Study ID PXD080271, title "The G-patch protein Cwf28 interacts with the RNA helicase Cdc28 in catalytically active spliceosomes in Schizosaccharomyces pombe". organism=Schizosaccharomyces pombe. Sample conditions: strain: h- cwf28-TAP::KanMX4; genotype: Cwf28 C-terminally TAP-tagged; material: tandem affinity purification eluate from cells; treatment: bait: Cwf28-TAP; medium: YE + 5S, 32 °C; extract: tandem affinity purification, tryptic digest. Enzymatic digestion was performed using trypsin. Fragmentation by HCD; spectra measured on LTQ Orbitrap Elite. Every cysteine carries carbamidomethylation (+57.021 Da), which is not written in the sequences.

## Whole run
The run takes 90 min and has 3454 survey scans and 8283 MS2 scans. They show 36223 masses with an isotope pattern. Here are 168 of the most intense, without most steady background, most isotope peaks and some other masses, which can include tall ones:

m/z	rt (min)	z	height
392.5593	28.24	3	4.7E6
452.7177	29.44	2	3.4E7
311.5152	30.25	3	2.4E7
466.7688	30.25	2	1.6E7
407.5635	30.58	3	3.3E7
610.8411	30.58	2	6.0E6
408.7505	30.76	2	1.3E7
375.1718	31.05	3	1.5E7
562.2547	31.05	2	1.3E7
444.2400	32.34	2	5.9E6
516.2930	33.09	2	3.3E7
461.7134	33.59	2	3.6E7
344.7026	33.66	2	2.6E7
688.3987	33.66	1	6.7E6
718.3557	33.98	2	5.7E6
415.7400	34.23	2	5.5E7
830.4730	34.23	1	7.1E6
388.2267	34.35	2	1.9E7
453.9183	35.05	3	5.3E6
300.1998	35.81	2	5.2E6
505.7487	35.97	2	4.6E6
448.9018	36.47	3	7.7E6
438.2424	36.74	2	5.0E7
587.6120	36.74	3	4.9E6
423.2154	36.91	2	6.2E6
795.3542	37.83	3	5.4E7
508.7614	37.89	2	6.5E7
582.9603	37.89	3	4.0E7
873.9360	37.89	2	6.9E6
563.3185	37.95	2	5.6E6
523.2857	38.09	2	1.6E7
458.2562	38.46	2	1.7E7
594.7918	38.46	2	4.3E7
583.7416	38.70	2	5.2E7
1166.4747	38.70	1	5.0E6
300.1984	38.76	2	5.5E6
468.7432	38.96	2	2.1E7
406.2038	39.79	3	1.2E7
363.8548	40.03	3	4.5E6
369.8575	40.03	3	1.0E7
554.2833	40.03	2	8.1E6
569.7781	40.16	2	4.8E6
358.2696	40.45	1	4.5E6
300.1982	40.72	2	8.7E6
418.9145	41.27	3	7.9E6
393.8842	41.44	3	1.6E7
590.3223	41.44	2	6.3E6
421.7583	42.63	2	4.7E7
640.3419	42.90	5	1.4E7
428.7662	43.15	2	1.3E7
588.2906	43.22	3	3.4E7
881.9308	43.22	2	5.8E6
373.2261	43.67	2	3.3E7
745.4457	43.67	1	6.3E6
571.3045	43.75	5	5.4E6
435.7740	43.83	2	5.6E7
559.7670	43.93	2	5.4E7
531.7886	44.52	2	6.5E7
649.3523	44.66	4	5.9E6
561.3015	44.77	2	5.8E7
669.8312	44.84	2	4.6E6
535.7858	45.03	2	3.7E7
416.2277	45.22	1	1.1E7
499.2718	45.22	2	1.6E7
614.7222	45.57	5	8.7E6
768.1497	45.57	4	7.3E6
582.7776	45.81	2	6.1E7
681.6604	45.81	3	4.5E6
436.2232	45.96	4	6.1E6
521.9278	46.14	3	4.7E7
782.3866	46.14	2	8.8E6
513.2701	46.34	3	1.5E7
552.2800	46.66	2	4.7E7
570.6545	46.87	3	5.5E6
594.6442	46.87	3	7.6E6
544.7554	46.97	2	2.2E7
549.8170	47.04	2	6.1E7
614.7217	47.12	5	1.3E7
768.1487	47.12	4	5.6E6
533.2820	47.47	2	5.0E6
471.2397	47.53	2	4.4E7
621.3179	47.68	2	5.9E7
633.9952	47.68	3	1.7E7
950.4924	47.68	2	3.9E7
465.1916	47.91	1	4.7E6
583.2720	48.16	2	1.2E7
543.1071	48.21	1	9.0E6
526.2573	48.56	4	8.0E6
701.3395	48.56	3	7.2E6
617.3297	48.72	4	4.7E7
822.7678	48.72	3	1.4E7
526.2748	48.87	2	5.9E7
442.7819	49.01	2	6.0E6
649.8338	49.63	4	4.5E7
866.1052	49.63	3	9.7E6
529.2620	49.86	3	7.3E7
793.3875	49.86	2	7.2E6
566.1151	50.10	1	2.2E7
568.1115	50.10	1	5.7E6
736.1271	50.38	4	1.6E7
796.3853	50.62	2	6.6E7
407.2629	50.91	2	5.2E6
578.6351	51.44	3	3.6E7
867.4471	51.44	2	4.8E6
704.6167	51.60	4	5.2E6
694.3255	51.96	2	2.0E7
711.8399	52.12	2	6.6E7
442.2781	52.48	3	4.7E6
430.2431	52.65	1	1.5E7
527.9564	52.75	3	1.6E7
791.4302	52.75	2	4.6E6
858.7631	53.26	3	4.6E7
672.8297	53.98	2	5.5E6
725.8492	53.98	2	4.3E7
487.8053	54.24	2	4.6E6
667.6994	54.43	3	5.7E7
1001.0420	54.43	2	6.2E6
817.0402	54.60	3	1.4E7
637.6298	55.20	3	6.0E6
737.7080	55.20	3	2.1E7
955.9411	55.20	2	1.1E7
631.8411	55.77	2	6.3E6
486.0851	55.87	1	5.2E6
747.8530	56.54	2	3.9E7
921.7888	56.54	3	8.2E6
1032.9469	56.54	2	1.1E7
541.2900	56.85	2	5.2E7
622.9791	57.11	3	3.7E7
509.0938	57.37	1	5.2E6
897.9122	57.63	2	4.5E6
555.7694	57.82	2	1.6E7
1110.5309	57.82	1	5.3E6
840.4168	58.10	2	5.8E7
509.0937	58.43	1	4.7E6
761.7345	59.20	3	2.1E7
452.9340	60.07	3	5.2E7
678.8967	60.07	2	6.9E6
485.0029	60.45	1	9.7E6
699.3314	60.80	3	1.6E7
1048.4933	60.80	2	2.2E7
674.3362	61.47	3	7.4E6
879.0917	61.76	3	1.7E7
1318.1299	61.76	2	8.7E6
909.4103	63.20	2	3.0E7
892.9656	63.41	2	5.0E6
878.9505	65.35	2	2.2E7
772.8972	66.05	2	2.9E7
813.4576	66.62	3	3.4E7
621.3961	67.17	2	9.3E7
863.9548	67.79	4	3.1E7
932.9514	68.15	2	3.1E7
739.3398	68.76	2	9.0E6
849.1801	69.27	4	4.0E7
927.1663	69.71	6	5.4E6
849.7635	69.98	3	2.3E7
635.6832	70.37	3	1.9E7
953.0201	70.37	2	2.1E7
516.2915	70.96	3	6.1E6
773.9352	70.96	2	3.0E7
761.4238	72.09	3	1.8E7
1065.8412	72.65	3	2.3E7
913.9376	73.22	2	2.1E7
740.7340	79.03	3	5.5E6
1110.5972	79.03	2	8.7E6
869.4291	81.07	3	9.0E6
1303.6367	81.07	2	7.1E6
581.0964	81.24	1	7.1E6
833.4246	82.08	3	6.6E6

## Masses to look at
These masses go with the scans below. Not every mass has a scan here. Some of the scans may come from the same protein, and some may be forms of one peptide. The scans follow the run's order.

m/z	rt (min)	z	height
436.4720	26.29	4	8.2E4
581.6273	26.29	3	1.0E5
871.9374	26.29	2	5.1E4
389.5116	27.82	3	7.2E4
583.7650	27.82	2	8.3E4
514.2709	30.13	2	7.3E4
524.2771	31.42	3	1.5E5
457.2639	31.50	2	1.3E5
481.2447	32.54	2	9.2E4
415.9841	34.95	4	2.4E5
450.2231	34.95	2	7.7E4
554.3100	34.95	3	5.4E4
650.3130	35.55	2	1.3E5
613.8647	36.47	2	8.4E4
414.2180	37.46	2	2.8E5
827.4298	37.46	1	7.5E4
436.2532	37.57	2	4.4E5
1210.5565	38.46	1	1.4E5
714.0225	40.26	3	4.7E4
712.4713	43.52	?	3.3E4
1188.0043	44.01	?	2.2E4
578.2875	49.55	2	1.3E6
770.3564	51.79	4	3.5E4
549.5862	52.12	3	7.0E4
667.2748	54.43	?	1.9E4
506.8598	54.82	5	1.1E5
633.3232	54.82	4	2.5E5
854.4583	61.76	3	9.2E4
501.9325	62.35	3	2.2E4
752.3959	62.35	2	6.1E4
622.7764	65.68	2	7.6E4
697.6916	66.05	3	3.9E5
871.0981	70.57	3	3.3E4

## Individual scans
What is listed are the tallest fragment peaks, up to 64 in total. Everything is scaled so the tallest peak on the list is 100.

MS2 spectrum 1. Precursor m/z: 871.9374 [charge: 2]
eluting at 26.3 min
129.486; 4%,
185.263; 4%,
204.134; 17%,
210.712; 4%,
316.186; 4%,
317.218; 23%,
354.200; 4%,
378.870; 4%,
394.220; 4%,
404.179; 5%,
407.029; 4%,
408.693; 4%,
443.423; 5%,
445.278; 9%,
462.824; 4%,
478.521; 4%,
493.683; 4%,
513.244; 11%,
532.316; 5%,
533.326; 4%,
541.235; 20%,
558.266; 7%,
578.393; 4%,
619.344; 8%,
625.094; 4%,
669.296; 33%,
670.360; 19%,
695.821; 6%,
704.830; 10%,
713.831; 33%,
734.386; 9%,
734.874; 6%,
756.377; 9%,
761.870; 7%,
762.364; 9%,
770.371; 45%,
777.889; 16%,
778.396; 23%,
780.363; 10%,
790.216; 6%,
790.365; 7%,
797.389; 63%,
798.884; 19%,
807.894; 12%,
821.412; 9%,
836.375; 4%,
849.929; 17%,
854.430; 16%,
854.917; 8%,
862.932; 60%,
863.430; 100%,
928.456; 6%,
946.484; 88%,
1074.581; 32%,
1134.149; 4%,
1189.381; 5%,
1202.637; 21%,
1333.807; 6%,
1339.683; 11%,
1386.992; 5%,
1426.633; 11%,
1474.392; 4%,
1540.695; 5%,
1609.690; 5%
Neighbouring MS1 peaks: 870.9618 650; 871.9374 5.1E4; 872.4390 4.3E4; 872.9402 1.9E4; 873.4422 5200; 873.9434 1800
Peak annotations: {"y2": 204.134, "y3": 317.218, "internal HQK": 394.220, "b4": 404.179, "y4": 445.278, "a5": 513.244, "y5": 532.316, "b5": 541.235, "y6": 619.344, "b6": 669.296, "y12^2+": 670.360, "b13-18^2+": 704.830, "b13^2+": 713.831, "y13^2+": 734.386, "b14-17^2+": 761.870, "b14^2+": 770.371, "y14^2+": 777.889, "y14^2+ iso1": 778.396, "b7-17": 780.363, "b15-17^2+": 790.365, "b7": 797.389, "b15^2+": 798.884, "y15^2+": 821.412, "prec-18^2+": 862.932, "prec-17^2+": 863.430, "y9": 946.484, "y10": 1074.581, "y11": 1202.637, "y12": 1339.683, "b13": 1426.633}
Assignment: TSSQHQKPETSSQIGK
Assignment confidence: 0.99
Lower-ranked matches: none found
From: Eukaryotic translation initiation factor 4 gamma (tif471, Q10475)

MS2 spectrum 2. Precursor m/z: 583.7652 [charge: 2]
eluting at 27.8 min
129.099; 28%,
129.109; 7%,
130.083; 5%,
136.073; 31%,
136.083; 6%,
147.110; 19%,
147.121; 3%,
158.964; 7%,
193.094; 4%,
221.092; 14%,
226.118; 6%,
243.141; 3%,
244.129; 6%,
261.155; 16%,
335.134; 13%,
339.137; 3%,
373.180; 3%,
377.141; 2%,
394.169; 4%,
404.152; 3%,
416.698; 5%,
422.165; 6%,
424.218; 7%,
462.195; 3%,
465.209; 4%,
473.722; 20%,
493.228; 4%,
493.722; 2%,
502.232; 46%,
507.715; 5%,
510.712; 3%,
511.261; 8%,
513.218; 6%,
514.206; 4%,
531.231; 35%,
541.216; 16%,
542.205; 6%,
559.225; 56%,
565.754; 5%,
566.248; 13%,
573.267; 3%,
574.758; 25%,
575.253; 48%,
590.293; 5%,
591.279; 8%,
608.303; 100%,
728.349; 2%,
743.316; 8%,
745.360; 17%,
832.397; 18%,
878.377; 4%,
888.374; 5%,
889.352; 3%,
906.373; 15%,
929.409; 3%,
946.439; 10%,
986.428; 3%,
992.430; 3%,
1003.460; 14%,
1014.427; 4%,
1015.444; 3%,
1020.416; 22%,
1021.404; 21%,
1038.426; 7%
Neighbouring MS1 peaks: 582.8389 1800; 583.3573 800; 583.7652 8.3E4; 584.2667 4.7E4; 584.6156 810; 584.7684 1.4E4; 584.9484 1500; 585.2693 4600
Peak annotations: {"a2": 193.094, "b2": 221.092, "y2-17": 244.129, "y2": 261.155, "b3": 335.134, "y6^2+": 373.180, "a4": 394.169, "b4-18": 404.152, "y7^2+": 416.698, "b4": 422.165, "y3": 424.218, "internal PSYN": 462.195, "y8-17^2+": 465.209, "y8^2+": 473.722, "y9-18^2+": 493.228, "y9-17^2+": 493.722, "y9^2+": 502.232, "b9^2+": 510.712, "a5": 531.231, "b5-18": 541.216, "b5-17": 542.205, "b5": 559.225, "prec-18^2+": 574.758, "prec-17^2+": 575.253, "y5-18": 590.293, "y5-17": 591.279, "y5": 608.303, "b7": 743.316, "y6": 745.360, "y7": 832.397, "a8": 878.377, "b8-17": 889.352, "b8": 906.373, "y8-17": 929.409, "y8": 946.439, "y9-17": 986.428, "y9": 1003.460, "b9": 1020.416}
Assignment: YGNSHPSYNK
Assignment confidence: 0.99
Lower-ranked matches: none found
From: Eukaryotic translation initiation factor 4 gamma (tif471, Q10475)

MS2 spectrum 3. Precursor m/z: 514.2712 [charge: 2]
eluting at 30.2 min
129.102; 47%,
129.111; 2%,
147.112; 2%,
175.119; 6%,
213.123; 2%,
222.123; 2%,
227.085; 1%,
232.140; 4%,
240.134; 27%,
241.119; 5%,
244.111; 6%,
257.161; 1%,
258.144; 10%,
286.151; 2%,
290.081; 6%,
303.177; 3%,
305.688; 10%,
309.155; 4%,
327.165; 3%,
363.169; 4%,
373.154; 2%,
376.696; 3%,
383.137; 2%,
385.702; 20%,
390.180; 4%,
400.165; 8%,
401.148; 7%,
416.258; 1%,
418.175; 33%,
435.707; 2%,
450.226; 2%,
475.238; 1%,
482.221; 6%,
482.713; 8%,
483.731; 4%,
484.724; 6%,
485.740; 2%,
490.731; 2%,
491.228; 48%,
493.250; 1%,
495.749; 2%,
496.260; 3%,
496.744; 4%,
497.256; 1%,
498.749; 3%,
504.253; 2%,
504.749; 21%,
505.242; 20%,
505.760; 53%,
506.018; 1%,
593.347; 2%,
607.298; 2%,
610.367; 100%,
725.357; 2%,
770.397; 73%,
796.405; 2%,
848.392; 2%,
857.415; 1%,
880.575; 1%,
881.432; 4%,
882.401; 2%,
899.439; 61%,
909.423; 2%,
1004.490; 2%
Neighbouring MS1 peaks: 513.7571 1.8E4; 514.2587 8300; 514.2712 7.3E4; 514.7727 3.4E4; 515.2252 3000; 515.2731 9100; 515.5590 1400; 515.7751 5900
Peak annotations: {"y1": 175.119, "y2": 232.140, "b2-18": 240.134, "b2-17": 241.119, "y5^2+": 257.161, "b2": 258.144, "y3-17": 286.151, "internal EC": 290.081, "y3": 303.177, "y6^2+": 305.688, "y7^2+": 385.702, "a3": 390.180, "b3-18": 400.165, "b3-17": 401.148, "y4": 416.258, "b3": 418.175, "y8^2+": 450.226, "prec-17^2+": 505.760, "y6-17": 593.347, "y6": 610.367, "b6": 725.357, "y7": 770.397, "b7": 796.405, "y8-18": 881.432, "y8-17": 882.401, "y8": 899.439}
Assignment: KECPPLAGR
Assignment confidence: 0.99
Lower-ranked matches: none found
From: Pre-mRNA-splicing factor prp12 (prp12, Q9UTT2)

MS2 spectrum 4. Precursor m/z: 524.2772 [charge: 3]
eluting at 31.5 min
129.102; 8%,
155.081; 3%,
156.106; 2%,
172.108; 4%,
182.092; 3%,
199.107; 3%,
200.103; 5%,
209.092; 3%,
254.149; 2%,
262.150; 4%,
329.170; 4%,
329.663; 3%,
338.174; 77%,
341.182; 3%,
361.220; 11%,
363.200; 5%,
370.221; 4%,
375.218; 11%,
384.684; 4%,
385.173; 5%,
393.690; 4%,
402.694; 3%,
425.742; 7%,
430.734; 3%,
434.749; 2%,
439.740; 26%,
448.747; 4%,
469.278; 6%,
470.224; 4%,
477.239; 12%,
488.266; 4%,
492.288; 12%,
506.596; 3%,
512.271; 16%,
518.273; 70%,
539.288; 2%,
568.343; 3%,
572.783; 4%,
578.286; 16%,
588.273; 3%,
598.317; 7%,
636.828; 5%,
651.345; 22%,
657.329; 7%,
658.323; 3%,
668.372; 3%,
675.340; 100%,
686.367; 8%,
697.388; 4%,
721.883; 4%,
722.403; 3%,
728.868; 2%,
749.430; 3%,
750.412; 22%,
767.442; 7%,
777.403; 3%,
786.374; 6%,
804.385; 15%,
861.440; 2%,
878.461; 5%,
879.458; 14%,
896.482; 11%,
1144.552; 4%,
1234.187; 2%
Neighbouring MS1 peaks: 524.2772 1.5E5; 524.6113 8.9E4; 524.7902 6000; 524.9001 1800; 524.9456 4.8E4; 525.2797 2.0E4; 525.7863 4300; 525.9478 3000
Peak annotations: {"a2": 172.108, "b2-18": 182.092, "internal PT": 199.107, "b2": 200.103, "b5-17^2+": 254.149, "y2": 262.150, "y6-18^2+": 329.170, "y6-17^2+": 329.663, "y6^2+": 338.174, "internal PSGV": 341.182, "y3": 363.200, "b8-18^2+": 375.218, "y7-18^2+": 393.690, "y7^2+": 402.694, "b9-18^2+": 439.740, "b9^2+": 448.747, "internal PSGVE": 470.224, "y4": 477.239, "b10-18^2+": 488.266, "prec-18^3+": 518.273, "b11-17^2+": 539.288, "y11^2+": 572.783, "y5": 578.286, "y12^2+": 636.828, "b7-17": 651.345, "y6-18": 657.329, "y6-17": 658.323, "b7": 668.372, "y6": 675.340, "y13^2+": 686.367, "y14^2+": 721.883, "b8-18": 749.430, "b8-17": 750.412, "b8": 767.442, "y7-18": 786.374, "y7": 804.385, "b9-18": 878.461, "b9-17": 879.458, "b9": 896.482, "y11": 1144.552}
Assignment: QAVKPSGVEPTNTSR
Assignment confidence: 0.99
Lower-ranked matches: none found
From: Eukaryotic translation initiation factor 4 gamma (tif471, Q10475)

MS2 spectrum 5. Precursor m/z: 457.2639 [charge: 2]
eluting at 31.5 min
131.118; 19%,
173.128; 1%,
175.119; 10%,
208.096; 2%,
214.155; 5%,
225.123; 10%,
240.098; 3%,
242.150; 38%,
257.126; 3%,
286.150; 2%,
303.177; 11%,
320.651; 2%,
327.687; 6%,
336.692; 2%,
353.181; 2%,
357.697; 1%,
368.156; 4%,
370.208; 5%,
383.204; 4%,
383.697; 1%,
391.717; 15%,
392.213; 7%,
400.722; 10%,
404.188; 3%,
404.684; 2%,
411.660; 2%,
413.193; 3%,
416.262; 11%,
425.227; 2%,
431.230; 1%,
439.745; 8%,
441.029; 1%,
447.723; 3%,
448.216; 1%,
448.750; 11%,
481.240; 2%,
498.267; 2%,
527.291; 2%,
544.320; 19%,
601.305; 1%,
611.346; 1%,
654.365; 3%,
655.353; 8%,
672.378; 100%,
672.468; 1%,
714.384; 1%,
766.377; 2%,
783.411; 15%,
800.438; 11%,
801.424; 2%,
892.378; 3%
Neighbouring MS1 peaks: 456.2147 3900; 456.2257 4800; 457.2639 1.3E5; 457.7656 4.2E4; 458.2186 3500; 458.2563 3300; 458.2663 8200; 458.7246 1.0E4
Peak annotations: {"y1": 175.119, "a2": 214.155, "b2-17": 225.123, "b2": 242.150, "internal QQ": 257.126, "y2-17": 286.150, "y2": 303.177, "y5^2+": 336.692, "b3-17": 353.181, "b3": 370.208, "y6-17^2+": 392.213, "y6^2+": 400.722, "y3": 416.262, "prec-17^2+": 448.750, "b4-17": 481.240, "b4": 498.267, "y4-17": 527.291, "y4": 544.320, "b5": 611.346, "y5-17": 655.353, "y5": 672.378, "y6-17": 783.411, "y6": 800.438}
Assignment: LQQQLQR
Assignment confidence: 0.99
Lower-ranked matches: none found
From: Deadenylation-dependent mRNA-decapping factor pdc2 (pdc2, O42958)

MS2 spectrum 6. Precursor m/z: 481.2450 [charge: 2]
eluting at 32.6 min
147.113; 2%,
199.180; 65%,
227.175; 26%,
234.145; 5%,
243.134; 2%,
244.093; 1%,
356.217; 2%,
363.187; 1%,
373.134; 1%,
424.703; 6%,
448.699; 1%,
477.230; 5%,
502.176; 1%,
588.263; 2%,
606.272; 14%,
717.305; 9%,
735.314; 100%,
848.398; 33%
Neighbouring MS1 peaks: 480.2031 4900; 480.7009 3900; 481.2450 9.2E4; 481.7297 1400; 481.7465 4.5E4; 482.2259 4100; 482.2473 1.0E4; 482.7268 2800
Peak annotations: {"y1": 147.113, "a2": 199.180, "b2": 227.175, "y2": 234.145, "internal LE": 243.134, "internal EN": 244.093, "b3": 356.217, "y3": 363.187, "internal EEN": 373.134, "y7^2+": 424.703, "y4": 477.230, "internal EENE": 502.176, "y5-18": 588.263, "y5": 606.272, "y6-18": 717.305, "y6": 735.314, "y7": 848.398}
Assignment: LLEENESK
Assignment confidence: 0.99
Lower-ranked matches: none found
From: Clathrin light chain (clc1, Q9USP6)

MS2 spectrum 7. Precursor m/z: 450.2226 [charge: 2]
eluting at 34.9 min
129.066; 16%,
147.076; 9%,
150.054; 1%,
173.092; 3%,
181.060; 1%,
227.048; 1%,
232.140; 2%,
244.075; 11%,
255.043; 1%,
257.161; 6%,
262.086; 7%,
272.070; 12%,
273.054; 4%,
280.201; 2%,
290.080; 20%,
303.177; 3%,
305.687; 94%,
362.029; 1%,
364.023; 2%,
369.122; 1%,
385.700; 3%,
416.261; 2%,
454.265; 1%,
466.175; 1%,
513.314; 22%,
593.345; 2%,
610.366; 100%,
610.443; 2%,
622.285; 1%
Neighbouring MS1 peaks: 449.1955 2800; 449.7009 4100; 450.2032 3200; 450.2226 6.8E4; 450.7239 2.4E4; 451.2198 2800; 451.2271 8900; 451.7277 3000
Relative to scan 3, the neutral mass is about 128.10 Da lighter. Shared peaks include scan 3's y2, y3, y4, y5^2+, y6, y6^2+ and y7^2+. Moved by the same mass: that scan's b3 to 290.080 (b2 here).
Peak annotations: {"internal AG": 129.066, "y2": 232.140, "y5^2+": 257.161, "a2": 262.086, "b2-18": 272.070, "b2": 290.080, "y3": 303.177, "y6^2+": 305.687, "b3-18": 369.122, "y7^2+": 385.700, "y4": 416.261, "b4-18": 466.175, "y5": 513.314, "y6-17": 593.345, "y6": 610.366}
Assignment: ECPPLAGR
Assignment confidence: 0.99
Lower-ranked matches: none found
From: Pre-mRNA-splicing factor prp12 (prp12, Q9UTT2)

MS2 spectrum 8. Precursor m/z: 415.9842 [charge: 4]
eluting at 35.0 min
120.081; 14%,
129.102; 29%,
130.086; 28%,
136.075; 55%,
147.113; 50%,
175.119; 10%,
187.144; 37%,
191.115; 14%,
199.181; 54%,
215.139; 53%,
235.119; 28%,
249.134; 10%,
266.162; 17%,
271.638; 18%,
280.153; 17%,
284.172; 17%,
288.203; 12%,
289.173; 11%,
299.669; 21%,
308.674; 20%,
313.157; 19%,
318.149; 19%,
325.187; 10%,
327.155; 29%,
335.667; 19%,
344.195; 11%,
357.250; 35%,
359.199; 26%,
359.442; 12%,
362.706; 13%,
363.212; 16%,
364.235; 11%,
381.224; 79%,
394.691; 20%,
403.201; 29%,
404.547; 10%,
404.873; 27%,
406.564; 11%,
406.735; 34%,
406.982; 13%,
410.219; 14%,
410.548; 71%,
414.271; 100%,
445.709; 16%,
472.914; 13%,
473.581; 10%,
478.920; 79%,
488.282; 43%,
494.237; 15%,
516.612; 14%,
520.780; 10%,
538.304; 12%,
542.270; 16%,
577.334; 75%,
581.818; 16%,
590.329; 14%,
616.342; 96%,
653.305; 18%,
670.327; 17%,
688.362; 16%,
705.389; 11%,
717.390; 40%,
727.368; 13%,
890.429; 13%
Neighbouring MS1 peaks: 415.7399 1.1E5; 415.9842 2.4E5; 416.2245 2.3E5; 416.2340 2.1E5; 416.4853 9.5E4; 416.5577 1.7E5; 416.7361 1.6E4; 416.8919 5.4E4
Peak annotations: {"Imm-F": 120.081, "y1-18": 129.102, "y1-17": 130.086, "y1": 147.113, "y3^2+": 191.115, "a2": 199.181, "y2-18": 266.162, "y2": 284.172, "y12^4+": 359.442, "y3-18": 363.212, "b3": 364.235, "y3": 381.224, "y12^3+": 478.920, "y13^3+": 516.612, "y9^2+": 520.780, "b9-17^2+": 538.304, "b10-17^2+": 581.818, "b10^2+": 590.329}
Assignment: LIHEKPFLNSTPHK
Assignment confidence: 0.99
Lower-ranked matches: none found
From: Pre-mRNA-splicing factor prp12 (prp12, Q9UTT2)

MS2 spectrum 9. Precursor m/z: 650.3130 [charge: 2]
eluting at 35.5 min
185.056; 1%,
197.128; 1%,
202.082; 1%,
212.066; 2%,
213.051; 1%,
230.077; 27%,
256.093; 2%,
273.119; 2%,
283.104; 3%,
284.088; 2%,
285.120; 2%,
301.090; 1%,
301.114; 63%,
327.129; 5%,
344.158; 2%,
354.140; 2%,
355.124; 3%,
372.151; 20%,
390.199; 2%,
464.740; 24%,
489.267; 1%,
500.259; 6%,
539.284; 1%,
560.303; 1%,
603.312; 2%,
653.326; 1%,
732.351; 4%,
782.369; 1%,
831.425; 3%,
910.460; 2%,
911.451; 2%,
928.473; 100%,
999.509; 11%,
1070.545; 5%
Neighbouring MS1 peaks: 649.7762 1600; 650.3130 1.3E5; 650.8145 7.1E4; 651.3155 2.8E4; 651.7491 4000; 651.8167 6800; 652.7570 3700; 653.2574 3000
Peak annotations: {"internal PV": 197.128, "a2": 202.082, "b2-18": 212.066, "b2-17": 213.051, "b2": 230.077, "a3": 273.119, "b3-18": 283.104, "b3-17": 284.088, "b3": 301.114, "a4": 344.158, "b4-18": 354.140, "b4-17": 355.124, "b4": 372.151, "y3": 390.199, "y8^2+": 464.740, "y4": 489.267, "y9^2+": 500.259, "internal PVENV": 539.284, "y5": 603.312, "internal PVENVN": 653.326, "y6": 732.351, "y7": 831.425, "y8-18": 910.460, "y8-17": 911.451, "y8": 928.473, "y9": 999.509, "y10": 1070.545}
Assignment: DNAAPVENVNEK
Assignment confidence: 0.99
Lower-ranked matches: none found
From: Eukaryotic translation initiation factor 4 gamma (tif471, Q10475)

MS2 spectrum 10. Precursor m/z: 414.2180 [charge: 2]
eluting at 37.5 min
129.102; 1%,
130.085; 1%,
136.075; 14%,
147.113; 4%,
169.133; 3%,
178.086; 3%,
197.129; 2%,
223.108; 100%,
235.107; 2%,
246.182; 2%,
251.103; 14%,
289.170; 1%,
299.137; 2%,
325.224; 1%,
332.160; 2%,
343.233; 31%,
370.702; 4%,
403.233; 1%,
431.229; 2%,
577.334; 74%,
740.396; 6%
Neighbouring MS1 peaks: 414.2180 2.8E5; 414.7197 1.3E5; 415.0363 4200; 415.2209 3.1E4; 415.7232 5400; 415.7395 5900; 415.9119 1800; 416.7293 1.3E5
Peak annotations: {"y1-18": 129.102, "y1-17": 130.085, "Imm-Y": 136.075, "y1": 147.113, "internal PV-28": 169.133, "internal PV": 197.129, "a2": 223.108, "internal YA": 235.107, "y2": 246.182, "b2": 251.103, "y5^2+": 289.170, "y3-18": 325.224, "internal YAP": 332.160, "y3": 343.233, "y6^2+": 370.702, "internal YAPV": 431.229, "y5": 577.334, "y6": 740.396}
Assignment: SYYAPVK
Assignment confidence: 0.99
Lower-ranked matches: none found
From: Pre-mRNA-splicing factor prp12 (prp12, Q9UTT2)

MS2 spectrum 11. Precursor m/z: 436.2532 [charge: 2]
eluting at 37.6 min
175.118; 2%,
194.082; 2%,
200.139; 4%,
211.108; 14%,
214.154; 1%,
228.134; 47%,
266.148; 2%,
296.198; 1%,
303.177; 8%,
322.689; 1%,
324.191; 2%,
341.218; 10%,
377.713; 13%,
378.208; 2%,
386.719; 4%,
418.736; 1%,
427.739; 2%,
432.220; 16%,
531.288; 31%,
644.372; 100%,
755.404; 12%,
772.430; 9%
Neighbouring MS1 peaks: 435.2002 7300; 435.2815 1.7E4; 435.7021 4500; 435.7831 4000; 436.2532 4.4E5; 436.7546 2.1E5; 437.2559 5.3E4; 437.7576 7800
Peak annotations: {"y1": 175.118, "a2": 200.139, "b2-17": 211.108, "b2": 228.134, "y5^2+": 266.148, "y3": 303.177, "y6^2+": 322.689, "b3-17": 324.191, "b3": 341.218, "y7-18^2+": 377.713, "y7-17^2+": 378.208, "y7^2+": 386.719, "prec-17^2+": 427.739, "y4": 432.220, "y5": 531.288, "y6": 644.372, "y7-17": 755.404, "y7": 772.430}
Assignment: VQLVEGAR
Assignment confidence: 0.99
Lower-ranked matches: none found
From: Pre-mRNA-splicing factor prp12 (prp12, Q9UTT2)

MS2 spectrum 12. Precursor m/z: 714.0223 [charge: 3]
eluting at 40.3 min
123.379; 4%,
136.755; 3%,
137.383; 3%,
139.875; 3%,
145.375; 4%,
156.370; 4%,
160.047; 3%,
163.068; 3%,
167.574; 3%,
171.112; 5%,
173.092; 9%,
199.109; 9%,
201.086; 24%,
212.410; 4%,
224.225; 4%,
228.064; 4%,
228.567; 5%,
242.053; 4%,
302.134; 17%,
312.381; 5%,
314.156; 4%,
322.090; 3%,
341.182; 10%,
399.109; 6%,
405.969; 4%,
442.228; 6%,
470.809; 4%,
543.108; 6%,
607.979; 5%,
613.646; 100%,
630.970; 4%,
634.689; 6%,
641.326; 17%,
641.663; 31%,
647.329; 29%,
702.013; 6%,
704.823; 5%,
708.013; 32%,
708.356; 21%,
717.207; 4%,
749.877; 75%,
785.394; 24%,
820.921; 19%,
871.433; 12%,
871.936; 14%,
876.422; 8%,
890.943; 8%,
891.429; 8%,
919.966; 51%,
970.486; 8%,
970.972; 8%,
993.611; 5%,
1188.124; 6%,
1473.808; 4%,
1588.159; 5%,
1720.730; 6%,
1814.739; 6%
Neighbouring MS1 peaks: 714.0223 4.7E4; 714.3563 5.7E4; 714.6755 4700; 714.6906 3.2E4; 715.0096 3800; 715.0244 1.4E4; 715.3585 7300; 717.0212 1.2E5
Peak annotations: {"internal TP-28": 171.112, "a2": 173.092, "internal TP": 199.109, "b2": 201.086, "b3": 302.134, "internal PTAA": 341.182, "y17^3+": 613.646, "y18^3+": 647.329, "prec-18^3+": 708.013, "y13^2+": 749.877, "y14^2+": 785.394, "y16^2+": 871.433, "y16^2+ iso1": 871.936, "y17^2+": 919.966, "y18^2+": 970.486}
Assignment: AETPTAAPPQISEEEASQRK
Assignment confidence: 0.90
Lower-ranked matches: none found
From: Eukaryotic translation initiation factor 4 gamma (tif471, Q10475)

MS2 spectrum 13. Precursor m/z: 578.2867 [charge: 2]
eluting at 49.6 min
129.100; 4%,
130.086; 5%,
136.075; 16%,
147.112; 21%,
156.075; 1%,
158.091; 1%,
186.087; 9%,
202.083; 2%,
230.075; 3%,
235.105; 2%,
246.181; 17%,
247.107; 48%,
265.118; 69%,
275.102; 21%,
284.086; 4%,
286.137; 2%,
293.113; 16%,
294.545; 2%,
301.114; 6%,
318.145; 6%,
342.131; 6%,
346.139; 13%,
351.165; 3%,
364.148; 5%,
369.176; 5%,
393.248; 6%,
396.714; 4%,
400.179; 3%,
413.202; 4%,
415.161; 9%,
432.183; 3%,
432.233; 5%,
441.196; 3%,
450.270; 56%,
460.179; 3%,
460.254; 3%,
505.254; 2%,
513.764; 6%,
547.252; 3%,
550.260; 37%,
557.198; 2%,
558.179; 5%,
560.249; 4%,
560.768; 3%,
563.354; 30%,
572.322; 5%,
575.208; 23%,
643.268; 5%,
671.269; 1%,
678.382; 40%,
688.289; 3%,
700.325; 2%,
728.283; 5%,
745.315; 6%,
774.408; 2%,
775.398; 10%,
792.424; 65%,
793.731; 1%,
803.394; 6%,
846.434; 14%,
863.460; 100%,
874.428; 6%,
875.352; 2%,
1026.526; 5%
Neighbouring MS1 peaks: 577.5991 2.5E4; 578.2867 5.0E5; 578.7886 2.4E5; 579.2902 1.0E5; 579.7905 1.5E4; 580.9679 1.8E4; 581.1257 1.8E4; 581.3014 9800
Peak annotations: {"y1-17": 130.086, "Imm-Y": 136.075, "y1": 147.112, "internal AN-28": 158.091, "internal AN": 186.087, "internal ND-28": 202.083, "internal ND": 230.075, "y2": 246.181, "a2": 265.118, "b2-18": 275.102, "internal DIG": 286.137, "b2": 293.113, "internal AND": 301.114, "b3-18": 346.139, "b3": 364.148, "y3": 393.248, "y7^2+": 396.714, "internal NDIG": 400.179, "y8^2+": 432.233, "y4": 450.270, "b4-18": 460.179, "y9-17^2+": 505.254, "y9^2+": 513.764, "y5": 563.354, "b5-18": 575.208, "y6": 678.382, "b6-18": 688.289, "b7-18": 745.315, "y7-18": 774.408, "y7-17": 775.398, "y7": 792.424, "y8-17": 846.434, "y8": 863.460, "y9": 1026.526}
Assignment: EYANDIGFVK
Assignment confidence: 0.99
Lower-ranked matches: none found
From: Small ribosomal subunit protein uS14 (rps29, O74329)

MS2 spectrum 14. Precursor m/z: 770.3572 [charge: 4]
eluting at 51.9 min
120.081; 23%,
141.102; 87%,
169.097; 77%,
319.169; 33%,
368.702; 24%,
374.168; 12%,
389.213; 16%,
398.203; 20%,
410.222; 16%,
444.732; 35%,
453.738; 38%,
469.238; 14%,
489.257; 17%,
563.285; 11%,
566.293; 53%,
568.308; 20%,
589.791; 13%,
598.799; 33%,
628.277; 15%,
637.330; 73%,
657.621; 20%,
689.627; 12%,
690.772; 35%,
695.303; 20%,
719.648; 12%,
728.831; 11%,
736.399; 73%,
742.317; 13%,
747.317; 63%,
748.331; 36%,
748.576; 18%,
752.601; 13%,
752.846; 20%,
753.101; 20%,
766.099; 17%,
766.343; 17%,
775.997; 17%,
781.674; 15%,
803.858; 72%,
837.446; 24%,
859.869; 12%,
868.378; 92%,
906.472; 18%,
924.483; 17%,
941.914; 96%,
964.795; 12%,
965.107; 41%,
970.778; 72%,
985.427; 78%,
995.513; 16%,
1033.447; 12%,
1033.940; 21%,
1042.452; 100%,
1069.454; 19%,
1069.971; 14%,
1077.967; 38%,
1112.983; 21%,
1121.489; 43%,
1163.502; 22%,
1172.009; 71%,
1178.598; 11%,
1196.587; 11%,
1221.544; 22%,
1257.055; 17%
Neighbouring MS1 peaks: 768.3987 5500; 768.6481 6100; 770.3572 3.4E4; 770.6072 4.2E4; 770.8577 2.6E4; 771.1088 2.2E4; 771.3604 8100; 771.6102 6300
Peak annotations: {"Imm-F": 120.081, "a2": 141.102, "b2": 169.097, "internal TSAN": 374.168, "y4": 389.213, "internal PSNV": 398.203, "internal PSNVA": 469.238, "b6": 566.293, "internal PSNVAV": 568.308, "y16^3+": 628.277, "b7": 637.330, "y12^2+": 690.772, "y18^3+": 695.303, "b8": 736.399, "y13^2+": 747.317, "y28^4+": 752.601, "y28^4+ iso1": 752.846, "y28^4+ iso2": 753.101, "prec-17^4+": 766.099, "prec-17^4+ iso1": 766.343, "y21^3+": 781.674, "y14^2+": 803.858, "b9": 837.446, "y15-17^2+": 859.869, "y15^2+": 868.378, "b10-18": 906.472, "b10": 924.483, "y16^2+": 941.914, "y27^3+": 970.778, "y17^2+": 985.427, "b11": 995.513, "y18-18^2+": 1033.447, "y18-17^2+": 1033.940, "y18^2+": 1042.452, "y19-17^2+": 1069.454, "y19^2+": 1077.967, "y20^2+": 1121.489, "y21-17^2+": 1163.502, "y21^2+": 1172.009, "b13": 1196.587, "y22^2+": 1221.544, "y23^2+": 1257.055}
Assignment: APPSNVAVTSANSFELLEEHDHDNDGGQK
Assignment confidence: 0.80
Lower-ranked matches: PAPSNVAVTSANSFELLEEHDHDNDGGQK (confidence 0.20)
These differ by one swap of neighbours.
From: Eukaryotic translation initiation factor 4 gamma (tif471, Q10475), if the peptide is right

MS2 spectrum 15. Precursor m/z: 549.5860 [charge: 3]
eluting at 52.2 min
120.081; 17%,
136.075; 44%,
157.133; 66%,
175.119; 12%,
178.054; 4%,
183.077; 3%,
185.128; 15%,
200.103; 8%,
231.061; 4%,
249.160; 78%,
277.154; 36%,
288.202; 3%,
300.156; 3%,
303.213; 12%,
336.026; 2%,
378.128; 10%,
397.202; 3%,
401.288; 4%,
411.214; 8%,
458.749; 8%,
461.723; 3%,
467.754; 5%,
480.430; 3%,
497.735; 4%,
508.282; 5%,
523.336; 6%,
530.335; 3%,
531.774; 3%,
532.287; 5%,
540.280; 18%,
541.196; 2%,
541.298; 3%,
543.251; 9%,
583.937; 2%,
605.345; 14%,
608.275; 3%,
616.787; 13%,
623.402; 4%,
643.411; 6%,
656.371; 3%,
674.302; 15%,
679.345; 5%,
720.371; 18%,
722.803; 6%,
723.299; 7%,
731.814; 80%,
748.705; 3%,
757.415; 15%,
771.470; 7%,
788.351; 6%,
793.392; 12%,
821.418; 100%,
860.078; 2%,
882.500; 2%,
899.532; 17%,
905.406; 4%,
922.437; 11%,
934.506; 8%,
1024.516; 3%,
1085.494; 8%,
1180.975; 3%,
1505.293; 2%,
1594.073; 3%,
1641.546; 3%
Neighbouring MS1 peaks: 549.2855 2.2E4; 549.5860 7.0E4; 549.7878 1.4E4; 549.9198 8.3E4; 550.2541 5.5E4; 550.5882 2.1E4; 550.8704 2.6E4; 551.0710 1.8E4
Peak annotations: {"Imm-F": 120.081, "Imm-Y": 136.075, "a2": 157.133, "y1": 175.119, "b2": 185.128, "internal DD": 231.061, "b3": 300.156, "y2": 303.213, "internal DDF": 378.128, "y6^2+": 397.202, "y7^2+": 461.723, "y4": 532.287, "y8^2+": 543.251, "y9-17^2+": 608.275, "y9^2+": 616.787, "y10^2+": 674.302, "y5": 679.345, "y11-18^2+": 722.803, "y11-17^2+": 723.299, "y11^2+": 731.814, "y12^2+": 788.351, "y6": 793.392, "y7-17": 905.406, "y7": 922.437, "y8": 1085.494}
Assignment: AIDDFYENFNDKR
Assignment confidence: 0.99
Lower-ranked matches: none found
From: Clathrin light chain (clc1, Q9USP6)

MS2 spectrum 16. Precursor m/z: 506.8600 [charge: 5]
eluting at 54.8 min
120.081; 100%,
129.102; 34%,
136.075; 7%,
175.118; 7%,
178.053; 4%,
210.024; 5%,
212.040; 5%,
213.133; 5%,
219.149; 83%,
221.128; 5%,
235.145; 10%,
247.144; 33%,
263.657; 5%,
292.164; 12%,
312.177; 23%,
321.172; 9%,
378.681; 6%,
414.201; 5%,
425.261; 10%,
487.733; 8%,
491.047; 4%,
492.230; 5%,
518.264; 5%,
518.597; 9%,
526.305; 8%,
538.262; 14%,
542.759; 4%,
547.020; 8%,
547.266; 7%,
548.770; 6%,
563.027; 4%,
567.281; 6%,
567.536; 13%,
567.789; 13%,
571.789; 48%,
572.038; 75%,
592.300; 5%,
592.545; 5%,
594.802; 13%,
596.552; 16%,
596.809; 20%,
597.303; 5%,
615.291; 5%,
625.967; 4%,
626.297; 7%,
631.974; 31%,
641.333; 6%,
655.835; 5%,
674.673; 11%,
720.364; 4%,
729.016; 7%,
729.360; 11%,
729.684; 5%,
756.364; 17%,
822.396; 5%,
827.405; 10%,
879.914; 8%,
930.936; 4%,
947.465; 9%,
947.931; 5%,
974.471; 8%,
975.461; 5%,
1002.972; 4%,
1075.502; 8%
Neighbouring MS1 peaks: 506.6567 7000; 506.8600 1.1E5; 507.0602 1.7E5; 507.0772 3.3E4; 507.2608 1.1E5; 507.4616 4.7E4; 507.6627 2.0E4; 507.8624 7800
Peak annotations: {"Imm-F": 120.081, "Imm-Y": 136.075, "y1": 175.118, "y3^2+": 213.133, "a2": 219.149, "b2": 247.144, "y4^2+": 263.657, "internal YK": 292.164, "y2": 312.177, "y5^2+": 321.172, "y6^2+": 378.681, "y7^2+": 414.201, "y3": 425.261, "y8^2+": 487.733, "y13^3+": 518.264, "y13^3+ iso1": 518.597, "y4": 526.305, "y9^2+": 538.262, "b15^3+": 592.300, "y10^2+": 594.802, "b10^2+": 615.291, "y16^3+": 631.974, "y5": 641.333, "y17^3+": 674.673, "y18^3+": 729.016, "y6": 756.364, "y7": 827.405, "y16^2+": 947.465, "y8": 974.471, "b17^2+": 1002.972, "y9": 1075.502}
Assignment: FVVYKPEDNHLLTFADDTIHR
Assignment confidence: 0.99
Lower-ranked matches: none found
From: Pre-mRNA-splicing factor prp12 (prp12, Q9UTT2)

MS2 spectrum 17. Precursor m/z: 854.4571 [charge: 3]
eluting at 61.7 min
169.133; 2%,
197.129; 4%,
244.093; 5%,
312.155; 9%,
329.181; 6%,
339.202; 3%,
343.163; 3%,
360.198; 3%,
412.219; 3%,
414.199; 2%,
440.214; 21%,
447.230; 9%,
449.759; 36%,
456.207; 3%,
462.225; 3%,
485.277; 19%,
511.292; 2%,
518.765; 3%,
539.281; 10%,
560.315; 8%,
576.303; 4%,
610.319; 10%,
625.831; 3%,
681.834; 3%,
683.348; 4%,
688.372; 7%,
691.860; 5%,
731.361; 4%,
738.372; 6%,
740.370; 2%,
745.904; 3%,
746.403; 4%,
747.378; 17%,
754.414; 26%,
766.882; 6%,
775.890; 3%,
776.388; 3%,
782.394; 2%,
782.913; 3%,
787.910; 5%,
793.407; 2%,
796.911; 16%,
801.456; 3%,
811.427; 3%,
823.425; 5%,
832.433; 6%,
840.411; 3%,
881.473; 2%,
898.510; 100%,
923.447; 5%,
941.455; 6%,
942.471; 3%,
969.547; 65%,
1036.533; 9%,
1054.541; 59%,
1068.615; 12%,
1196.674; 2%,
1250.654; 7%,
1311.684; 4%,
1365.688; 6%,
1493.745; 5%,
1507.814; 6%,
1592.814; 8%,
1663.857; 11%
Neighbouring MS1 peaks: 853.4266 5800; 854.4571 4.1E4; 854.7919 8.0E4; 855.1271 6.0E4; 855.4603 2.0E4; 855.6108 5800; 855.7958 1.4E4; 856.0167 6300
Peak annotations: {"internal PV-28": 169.133, "internal PV": 197.129, "internal DQ": 244.093, "internal PVD": 312.155, "internal QLS": 329.181, "internal PLQ": 339.202, "internal VDQ": 343.163, "y3": 360.198, "internal DQVA": 414.199, "internal PVDQ": 440.214, "y4": 447.230, "y8^2+": 449.759, "b4": 456.207, "b9-18^2+": 462.225, "y9^2+": 485.277, "b10-18^2+": 518.765, "internal PVDQV": 539.281, "y5": 560.315, "b11^2+": 576.303, "internal PVDQVA": 610.319, "b12^2+": 625.831, "b13^2+": 683.348, "y6": 688.372, "b14-18^2+": 738.372, "y14-17^2+": 745.904, "y14-17^2+ iso1": 746.403, "b14^2+": 747.378, "y14^2+": 754.414, "b15-18^2+": 787.910, "b15^2+": 796.911, "y7": 801.456, "b16-18^2+": 823.425, "b16^2+": 832.433, "b8": 840.411, "y8": 898.510, "b9-18": 923.447, "b9": 941.455, "y9": 969.547, "b10-18": 1036.533, "b10": 1054.541, "y10": 1068.615, "y11": 1196.674, "b12": 1250.654, "b13": 1365.688, "b14": 1493.745, "y14": 1507.814, "b15": 1592.814, "b16": 1663.857}
Assignment: DKPDPSSLTIPVDQVAPLQLSANR
Assignment confidence: 0.99
Lower-ranked matches: none found
From: Eukaryotic translation initiation factor 4 gamma (tif471, Q10475)

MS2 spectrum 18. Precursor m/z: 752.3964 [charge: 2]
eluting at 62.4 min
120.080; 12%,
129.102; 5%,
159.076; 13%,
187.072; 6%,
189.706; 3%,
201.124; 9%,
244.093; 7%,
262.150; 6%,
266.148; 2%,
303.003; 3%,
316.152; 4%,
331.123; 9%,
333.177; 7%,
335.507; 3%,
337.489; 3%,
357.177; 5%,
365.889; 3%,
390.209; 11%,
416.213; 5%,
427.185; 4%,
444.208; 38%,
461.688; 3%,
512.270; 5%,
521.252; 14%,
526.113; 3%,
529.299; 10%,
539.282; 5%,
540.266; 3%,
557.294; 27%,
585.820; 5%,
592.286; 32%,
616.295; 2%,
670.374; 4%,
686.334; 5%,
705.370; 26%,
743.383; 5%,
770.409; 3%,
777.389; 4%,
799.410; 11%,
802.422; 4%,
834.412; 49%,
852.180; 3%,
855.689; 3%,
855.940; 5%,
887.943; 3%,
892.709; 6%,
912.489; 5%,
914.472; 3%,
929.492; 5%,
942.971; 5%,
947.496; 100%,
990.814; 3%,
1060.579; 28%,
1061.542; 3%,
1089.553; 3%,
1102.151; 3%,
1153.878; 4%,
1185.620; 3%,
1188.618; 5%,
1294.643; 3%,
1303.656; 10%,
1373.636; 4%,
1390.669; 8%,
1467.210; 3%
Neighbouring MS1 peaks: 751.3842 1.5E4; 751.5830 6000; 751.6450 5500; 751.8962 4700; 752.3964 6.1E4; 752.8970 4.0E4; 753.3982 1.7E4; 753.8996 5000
Peak annotations: {"b2": 201.124, "internal DQ": 244.093, "y2": 262.150, "b3": 316.152, "internal SDQ": 331.123, "internal DQI": 357.177, "y3": 390.209, "a4": 416.213, "b4-17": 427.185, "b4": 444.208, "y4": 521.252, "a5": 529.299, "b5-18": 539.282, "b5-17": 540.266, "b5": 557.294, "y10-18^2+": 585.820, "y5": 592.286, "b6": 670.374, "y6": 705.370, "prec-18^2+": 743.383, "b7": 799.410, "y7": 834.412, "y8-18": 929.492, "y8": 947.496, "y9": 1060.579, "y11": 1303.656}
Assignment: ISDQILEIAMQSR
Assignment confidence: 0.99
Lower-ranked matches: none found
From: Eukaryotic translation initiation factor 4 gamma (tif471, Q10475)

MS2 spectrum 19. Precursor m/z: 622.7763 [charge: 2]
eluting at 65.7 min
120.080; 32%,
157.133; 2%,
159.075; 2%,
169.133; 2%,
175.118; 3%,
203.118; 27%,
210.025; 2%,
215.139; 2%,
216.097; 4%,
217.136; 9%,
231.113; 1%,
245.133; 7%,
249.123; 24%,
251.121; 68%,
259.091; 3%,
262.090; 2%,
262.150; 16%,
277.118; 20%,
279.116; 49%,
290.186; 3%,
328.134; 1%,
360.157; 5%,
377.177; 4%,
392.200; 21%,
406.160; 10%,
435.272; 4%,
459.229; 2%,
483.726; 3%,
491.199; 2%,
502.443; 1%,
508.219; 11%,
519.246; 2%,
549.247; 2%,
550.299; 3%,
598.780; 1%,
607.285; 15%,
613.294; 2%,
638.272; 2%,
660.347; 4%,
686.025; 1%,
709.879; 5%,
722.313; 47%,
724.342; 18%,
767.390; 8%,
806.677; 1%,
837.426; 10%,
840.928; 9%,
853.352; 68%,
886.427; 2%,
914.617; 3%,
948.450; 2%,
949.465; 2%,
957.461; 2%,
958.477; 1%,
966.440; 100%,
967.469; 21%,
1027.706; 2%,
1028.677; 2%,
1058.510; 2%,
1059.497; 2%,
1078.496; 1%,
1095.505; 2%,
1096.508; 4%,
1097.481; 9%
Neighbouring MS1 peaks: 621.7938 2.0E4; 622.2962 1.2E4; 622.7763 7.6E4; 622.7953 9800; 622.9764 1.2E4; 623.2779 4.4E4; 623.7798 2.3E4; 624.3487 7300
Peak annotations: {"Imm-F": 120.080, "y1": 175.118, "internal ML-28": 217.136, "internal ML": 245.133, "a2": 251.121, "y2": 262.150, "b2": 279.116, "internal LMD": 360.157, "y3": 377.177, "b3": 392.200, "internal LMDV": 459.229, "y8^2+": 483.726, "internal MLMD": 491.199, "y4": 508.219, "y9^2+": 549.247, "y5": 607.285, "b5": 638.272, "y6": 722.313, "y7": 853.352, "y8": 966.440, "y9": 1097.481}
Assignment: FMLMDVMDSR
Assignment confidence: 0.99
Lower-ranked matches: none found
From: Eukaryotic translation initiation factor 4 gamma (tif471, Q10475)

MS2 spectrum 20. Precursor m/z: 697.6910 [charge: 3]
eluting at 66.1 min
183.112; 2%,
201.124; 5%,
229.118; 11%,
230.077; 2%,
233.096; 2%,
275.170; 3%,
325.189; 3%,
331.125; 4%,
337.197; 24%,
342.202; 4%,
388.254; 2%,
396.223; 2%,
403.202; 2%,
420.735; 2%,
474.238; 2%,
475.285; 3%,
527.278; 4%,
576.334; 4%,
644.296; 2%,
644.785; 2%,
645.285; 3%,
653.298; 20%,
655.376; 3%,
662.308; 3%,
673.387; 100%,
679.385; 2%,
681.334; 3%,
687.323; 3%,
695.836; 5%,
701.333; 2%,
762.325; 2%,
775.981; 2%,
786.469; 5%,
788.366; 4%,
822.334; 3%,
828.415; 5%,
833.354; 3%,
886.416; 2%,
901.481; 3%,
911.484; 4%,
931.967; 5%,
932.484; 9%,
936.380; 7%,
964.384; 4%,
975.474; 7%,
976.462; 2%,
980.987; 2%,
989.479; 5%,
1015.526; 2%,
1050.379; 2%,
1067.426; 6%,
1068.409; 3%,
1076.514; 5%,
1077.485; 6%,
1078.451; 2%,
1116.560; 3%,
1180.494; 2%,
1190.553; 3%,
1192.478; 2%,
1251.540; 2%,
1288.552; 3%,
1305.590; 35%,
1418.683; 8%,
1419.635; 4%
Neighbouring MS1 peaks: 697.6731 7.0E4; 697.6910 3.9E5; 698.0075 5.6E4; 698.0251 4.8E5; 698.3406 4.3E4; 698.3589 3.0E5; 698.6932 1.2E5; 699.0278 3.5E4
Peak annotations: {"a2": 201.124, "b2": 229.118, "internal ND": 230.077, "y2": 275.170, "internal TND": 331.125, "y6^2+": 337.197, "b3": 342.202, "y3": 388.254, "y4": 475.285, "internal PTSLQ": 527.278, "y5": 576.334, "b11-18^2+": 644.296, "b11-17^2+": 644.785, "b11-17^2+ iso1": 645.285, "b11^2+": 653.298, "y6-18": 655.376, "y6": 673.387, "b6": 681.334, "b12-17^2+": 701.333, "y7": 786.469, "b7": 828.415, "y8": 901.481, "y16^2+": 931.967, "b8": 975.474, "y17-17^2+": 980.987, "y17^2+": 989.479, "y9": 1015.526, "b9": 1076.514, "b10": 1190.553, "b11-17": 1288.552, "b11": 1305.590, "b12": 1418.683}
Assignment: LDLMAHFFTNDIPTSLQK
Assignment confidence: 0.99
Lower-ranked matches: none found
From: Pre-mRNA-splicing factor prp12 (prp12, Q9UTT2)

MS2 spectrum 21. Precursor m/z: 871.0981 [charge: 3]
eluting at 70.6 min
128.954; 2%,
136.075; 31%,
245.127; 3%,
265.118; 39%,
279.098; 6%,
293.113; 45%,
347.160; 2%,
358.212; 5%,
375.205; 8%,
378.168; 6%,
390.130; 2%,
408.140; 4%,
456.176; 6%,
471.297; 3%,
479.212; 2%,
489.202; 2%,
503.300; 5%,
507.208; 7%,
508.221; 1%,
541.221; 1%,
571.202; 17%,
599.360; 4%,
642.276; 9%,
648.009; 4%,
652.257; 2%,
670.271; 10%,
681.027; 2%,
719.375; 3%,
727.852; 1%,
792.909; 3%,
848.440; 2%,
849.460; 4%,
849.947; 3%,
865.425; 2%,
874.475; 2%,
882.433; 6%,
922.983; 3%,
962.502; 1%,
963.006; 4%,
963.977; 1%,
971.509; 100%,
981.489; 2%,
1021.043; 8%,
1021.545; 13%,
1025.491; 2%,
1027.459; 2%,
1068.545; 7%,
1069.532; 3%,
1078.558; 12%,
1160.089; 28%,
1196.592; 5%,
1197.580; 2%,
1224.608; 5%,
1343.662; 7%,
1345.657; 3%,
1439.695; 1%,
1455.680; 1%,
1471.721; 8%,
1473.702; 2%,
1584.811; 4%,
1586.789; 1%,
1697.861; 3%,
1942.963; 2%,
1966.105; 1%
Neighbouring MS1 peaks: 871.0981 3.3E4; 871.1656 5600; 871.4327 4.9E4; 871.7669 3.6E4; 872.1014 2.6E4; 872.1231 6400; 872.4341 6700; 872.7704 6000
Peak annotations: {"Imm-Y": 136.075, "internal PF": 245.127, "a2": 265.118, "internal YD": 279.098, "b2": 293.113, "internal PFL": 358.212, "y3": 375.205, "internal YDV": 378.168, "internal EYD-18": 390.130, "internal EYD": 408.140, "b3": 456.176, "internal PFLL": 471.297, "internal VYTD": 479.212, "y4": 503.300, "internal EYDV": 507.208, "b4": 571.202, "a5": 642.276, "b5-18": 652.257, "b5": 670.271, "y6": 719.375, "y12-17^2+": 727.852, "y13^2+": 792.909, "prec-17^3+": 865.425, "y7": 882.433, "y15^2+": 922.983, "y16-18^2+": 962.502, "y16^2+": 971.509, "y17^2+": 1021.043, "y17^2+ iso1": 1021.545, "y9": 1068.545, "y18^2+": 1078.558, "y19^2+": 1160.089, "y10": 1196.592, "y20^2+": 1224.608, "y11": 1343.662, "y12": 1471.721, "y13": 1584.811}
Assignment: YEYDVPFLLQFQSVYTDKPMK
Assignment confidence: 0.99
Lower-ranked matches: none found
From: Eukaryotic translation initiation factor 4 gamma (tif471, Q10475)

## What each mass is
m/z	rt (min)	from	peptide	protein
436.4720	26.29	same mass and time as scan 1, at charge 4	TSSQHQKPETSSQIGK	tif471
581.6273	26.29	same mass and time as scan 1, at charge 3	TSSQHQKPETSSQIGK	tif471
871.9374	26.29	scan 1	TSSQHQKPETSSQIGK	tif471
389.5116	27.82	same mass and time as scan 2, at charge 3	YGNSHPSYNK	tif471
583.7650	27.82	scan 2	YGNSHPSYNK	tif471
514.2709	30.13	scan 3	KECPPLAGR	prp12
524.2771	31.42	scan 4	QAVKPSGVEPTNTSR	tif471
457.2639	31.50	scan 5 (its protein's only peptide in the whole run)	LQQQLQR	pdc2 (rests on one peptide)
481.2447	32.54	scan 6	LLEENESK	clc1
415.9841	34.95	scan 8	LIHEKPFLNSTPHK	prp12
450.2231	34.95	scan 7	ECPPLAGR	prp12
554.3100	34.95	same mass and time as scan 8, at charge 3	LIHEKPFLNSTPHK	prp12
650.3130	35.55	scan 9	DNAAPVENVNEK	tif471
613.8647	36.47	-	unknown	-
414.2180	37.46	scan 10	SYYAPVK	prp12
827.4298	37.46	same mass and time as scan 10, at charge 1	SYYAPVK	prp12
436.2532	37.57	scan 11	VQLVEGAR	prp12
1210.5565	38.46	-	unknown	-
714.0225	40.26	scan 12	AETPTAAPPQISEEEASQRK	tif471
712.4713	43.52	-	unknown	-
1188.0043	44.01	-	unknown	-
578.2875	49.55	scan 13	EYANDIGFVK	rps29
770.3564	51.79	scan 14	APPSNVAVTSANSFELLEEHDHDNDGGQK (uncertain)	tif471, if the peptide is right
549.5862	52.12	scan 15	AIDDFYENFNDKR	clc1
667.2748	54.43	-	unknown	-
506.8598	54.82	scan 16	FVVYKPEDNHLLTFADDTIHR	prp12
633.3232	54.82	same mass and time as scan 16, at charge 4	FVVYKPEDNHLLTFADDTIHR	prp12
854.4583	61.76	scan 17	DKPDPSSLTIPVDQVAPLQLSANR	tif471
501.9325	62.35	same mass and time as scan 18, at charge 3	ISDQILEIAMQSR	tif471
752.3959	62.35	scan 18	ISDQILEIAMQSR	tif471
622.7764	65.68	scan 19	FMLMDVMDSR	tif471
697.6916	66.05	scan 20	LDLMAHFFTNDIPTSLQK	prp12
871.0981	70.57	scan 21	YEYDVPFLLQFQSVYTDKPMK	tif471

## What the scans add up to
- Scans 1, 2, 4, 9, 12, 17, 18, 19 and 21: 9 peptides of Eukaryotic translation initiation factor 4 gamma (tif471, Q10475). These scans cover residues 42-56, 123-150, 307-316, 507-526, 828-848, 958-981, 1027-1039 and 1233-1242 of its 1403 residues. Scan 14 may belong here too.
- Scans 3, 7, 8, 10, 11, 16 and 20: 7 peptides of Pre-mRNA-splicing factor prp12 (prp12, Q9UTT2). These scans cover residues 1001-1021, 1065-1104, 1140-1148 and 1155-1161 of its 1206 residues.
- Scans 6 and 15: 2 peptides of Clathrin light chain (clc1, Q9USP6). These scans cover residues 141-153 and 167-174 of its 229 residues.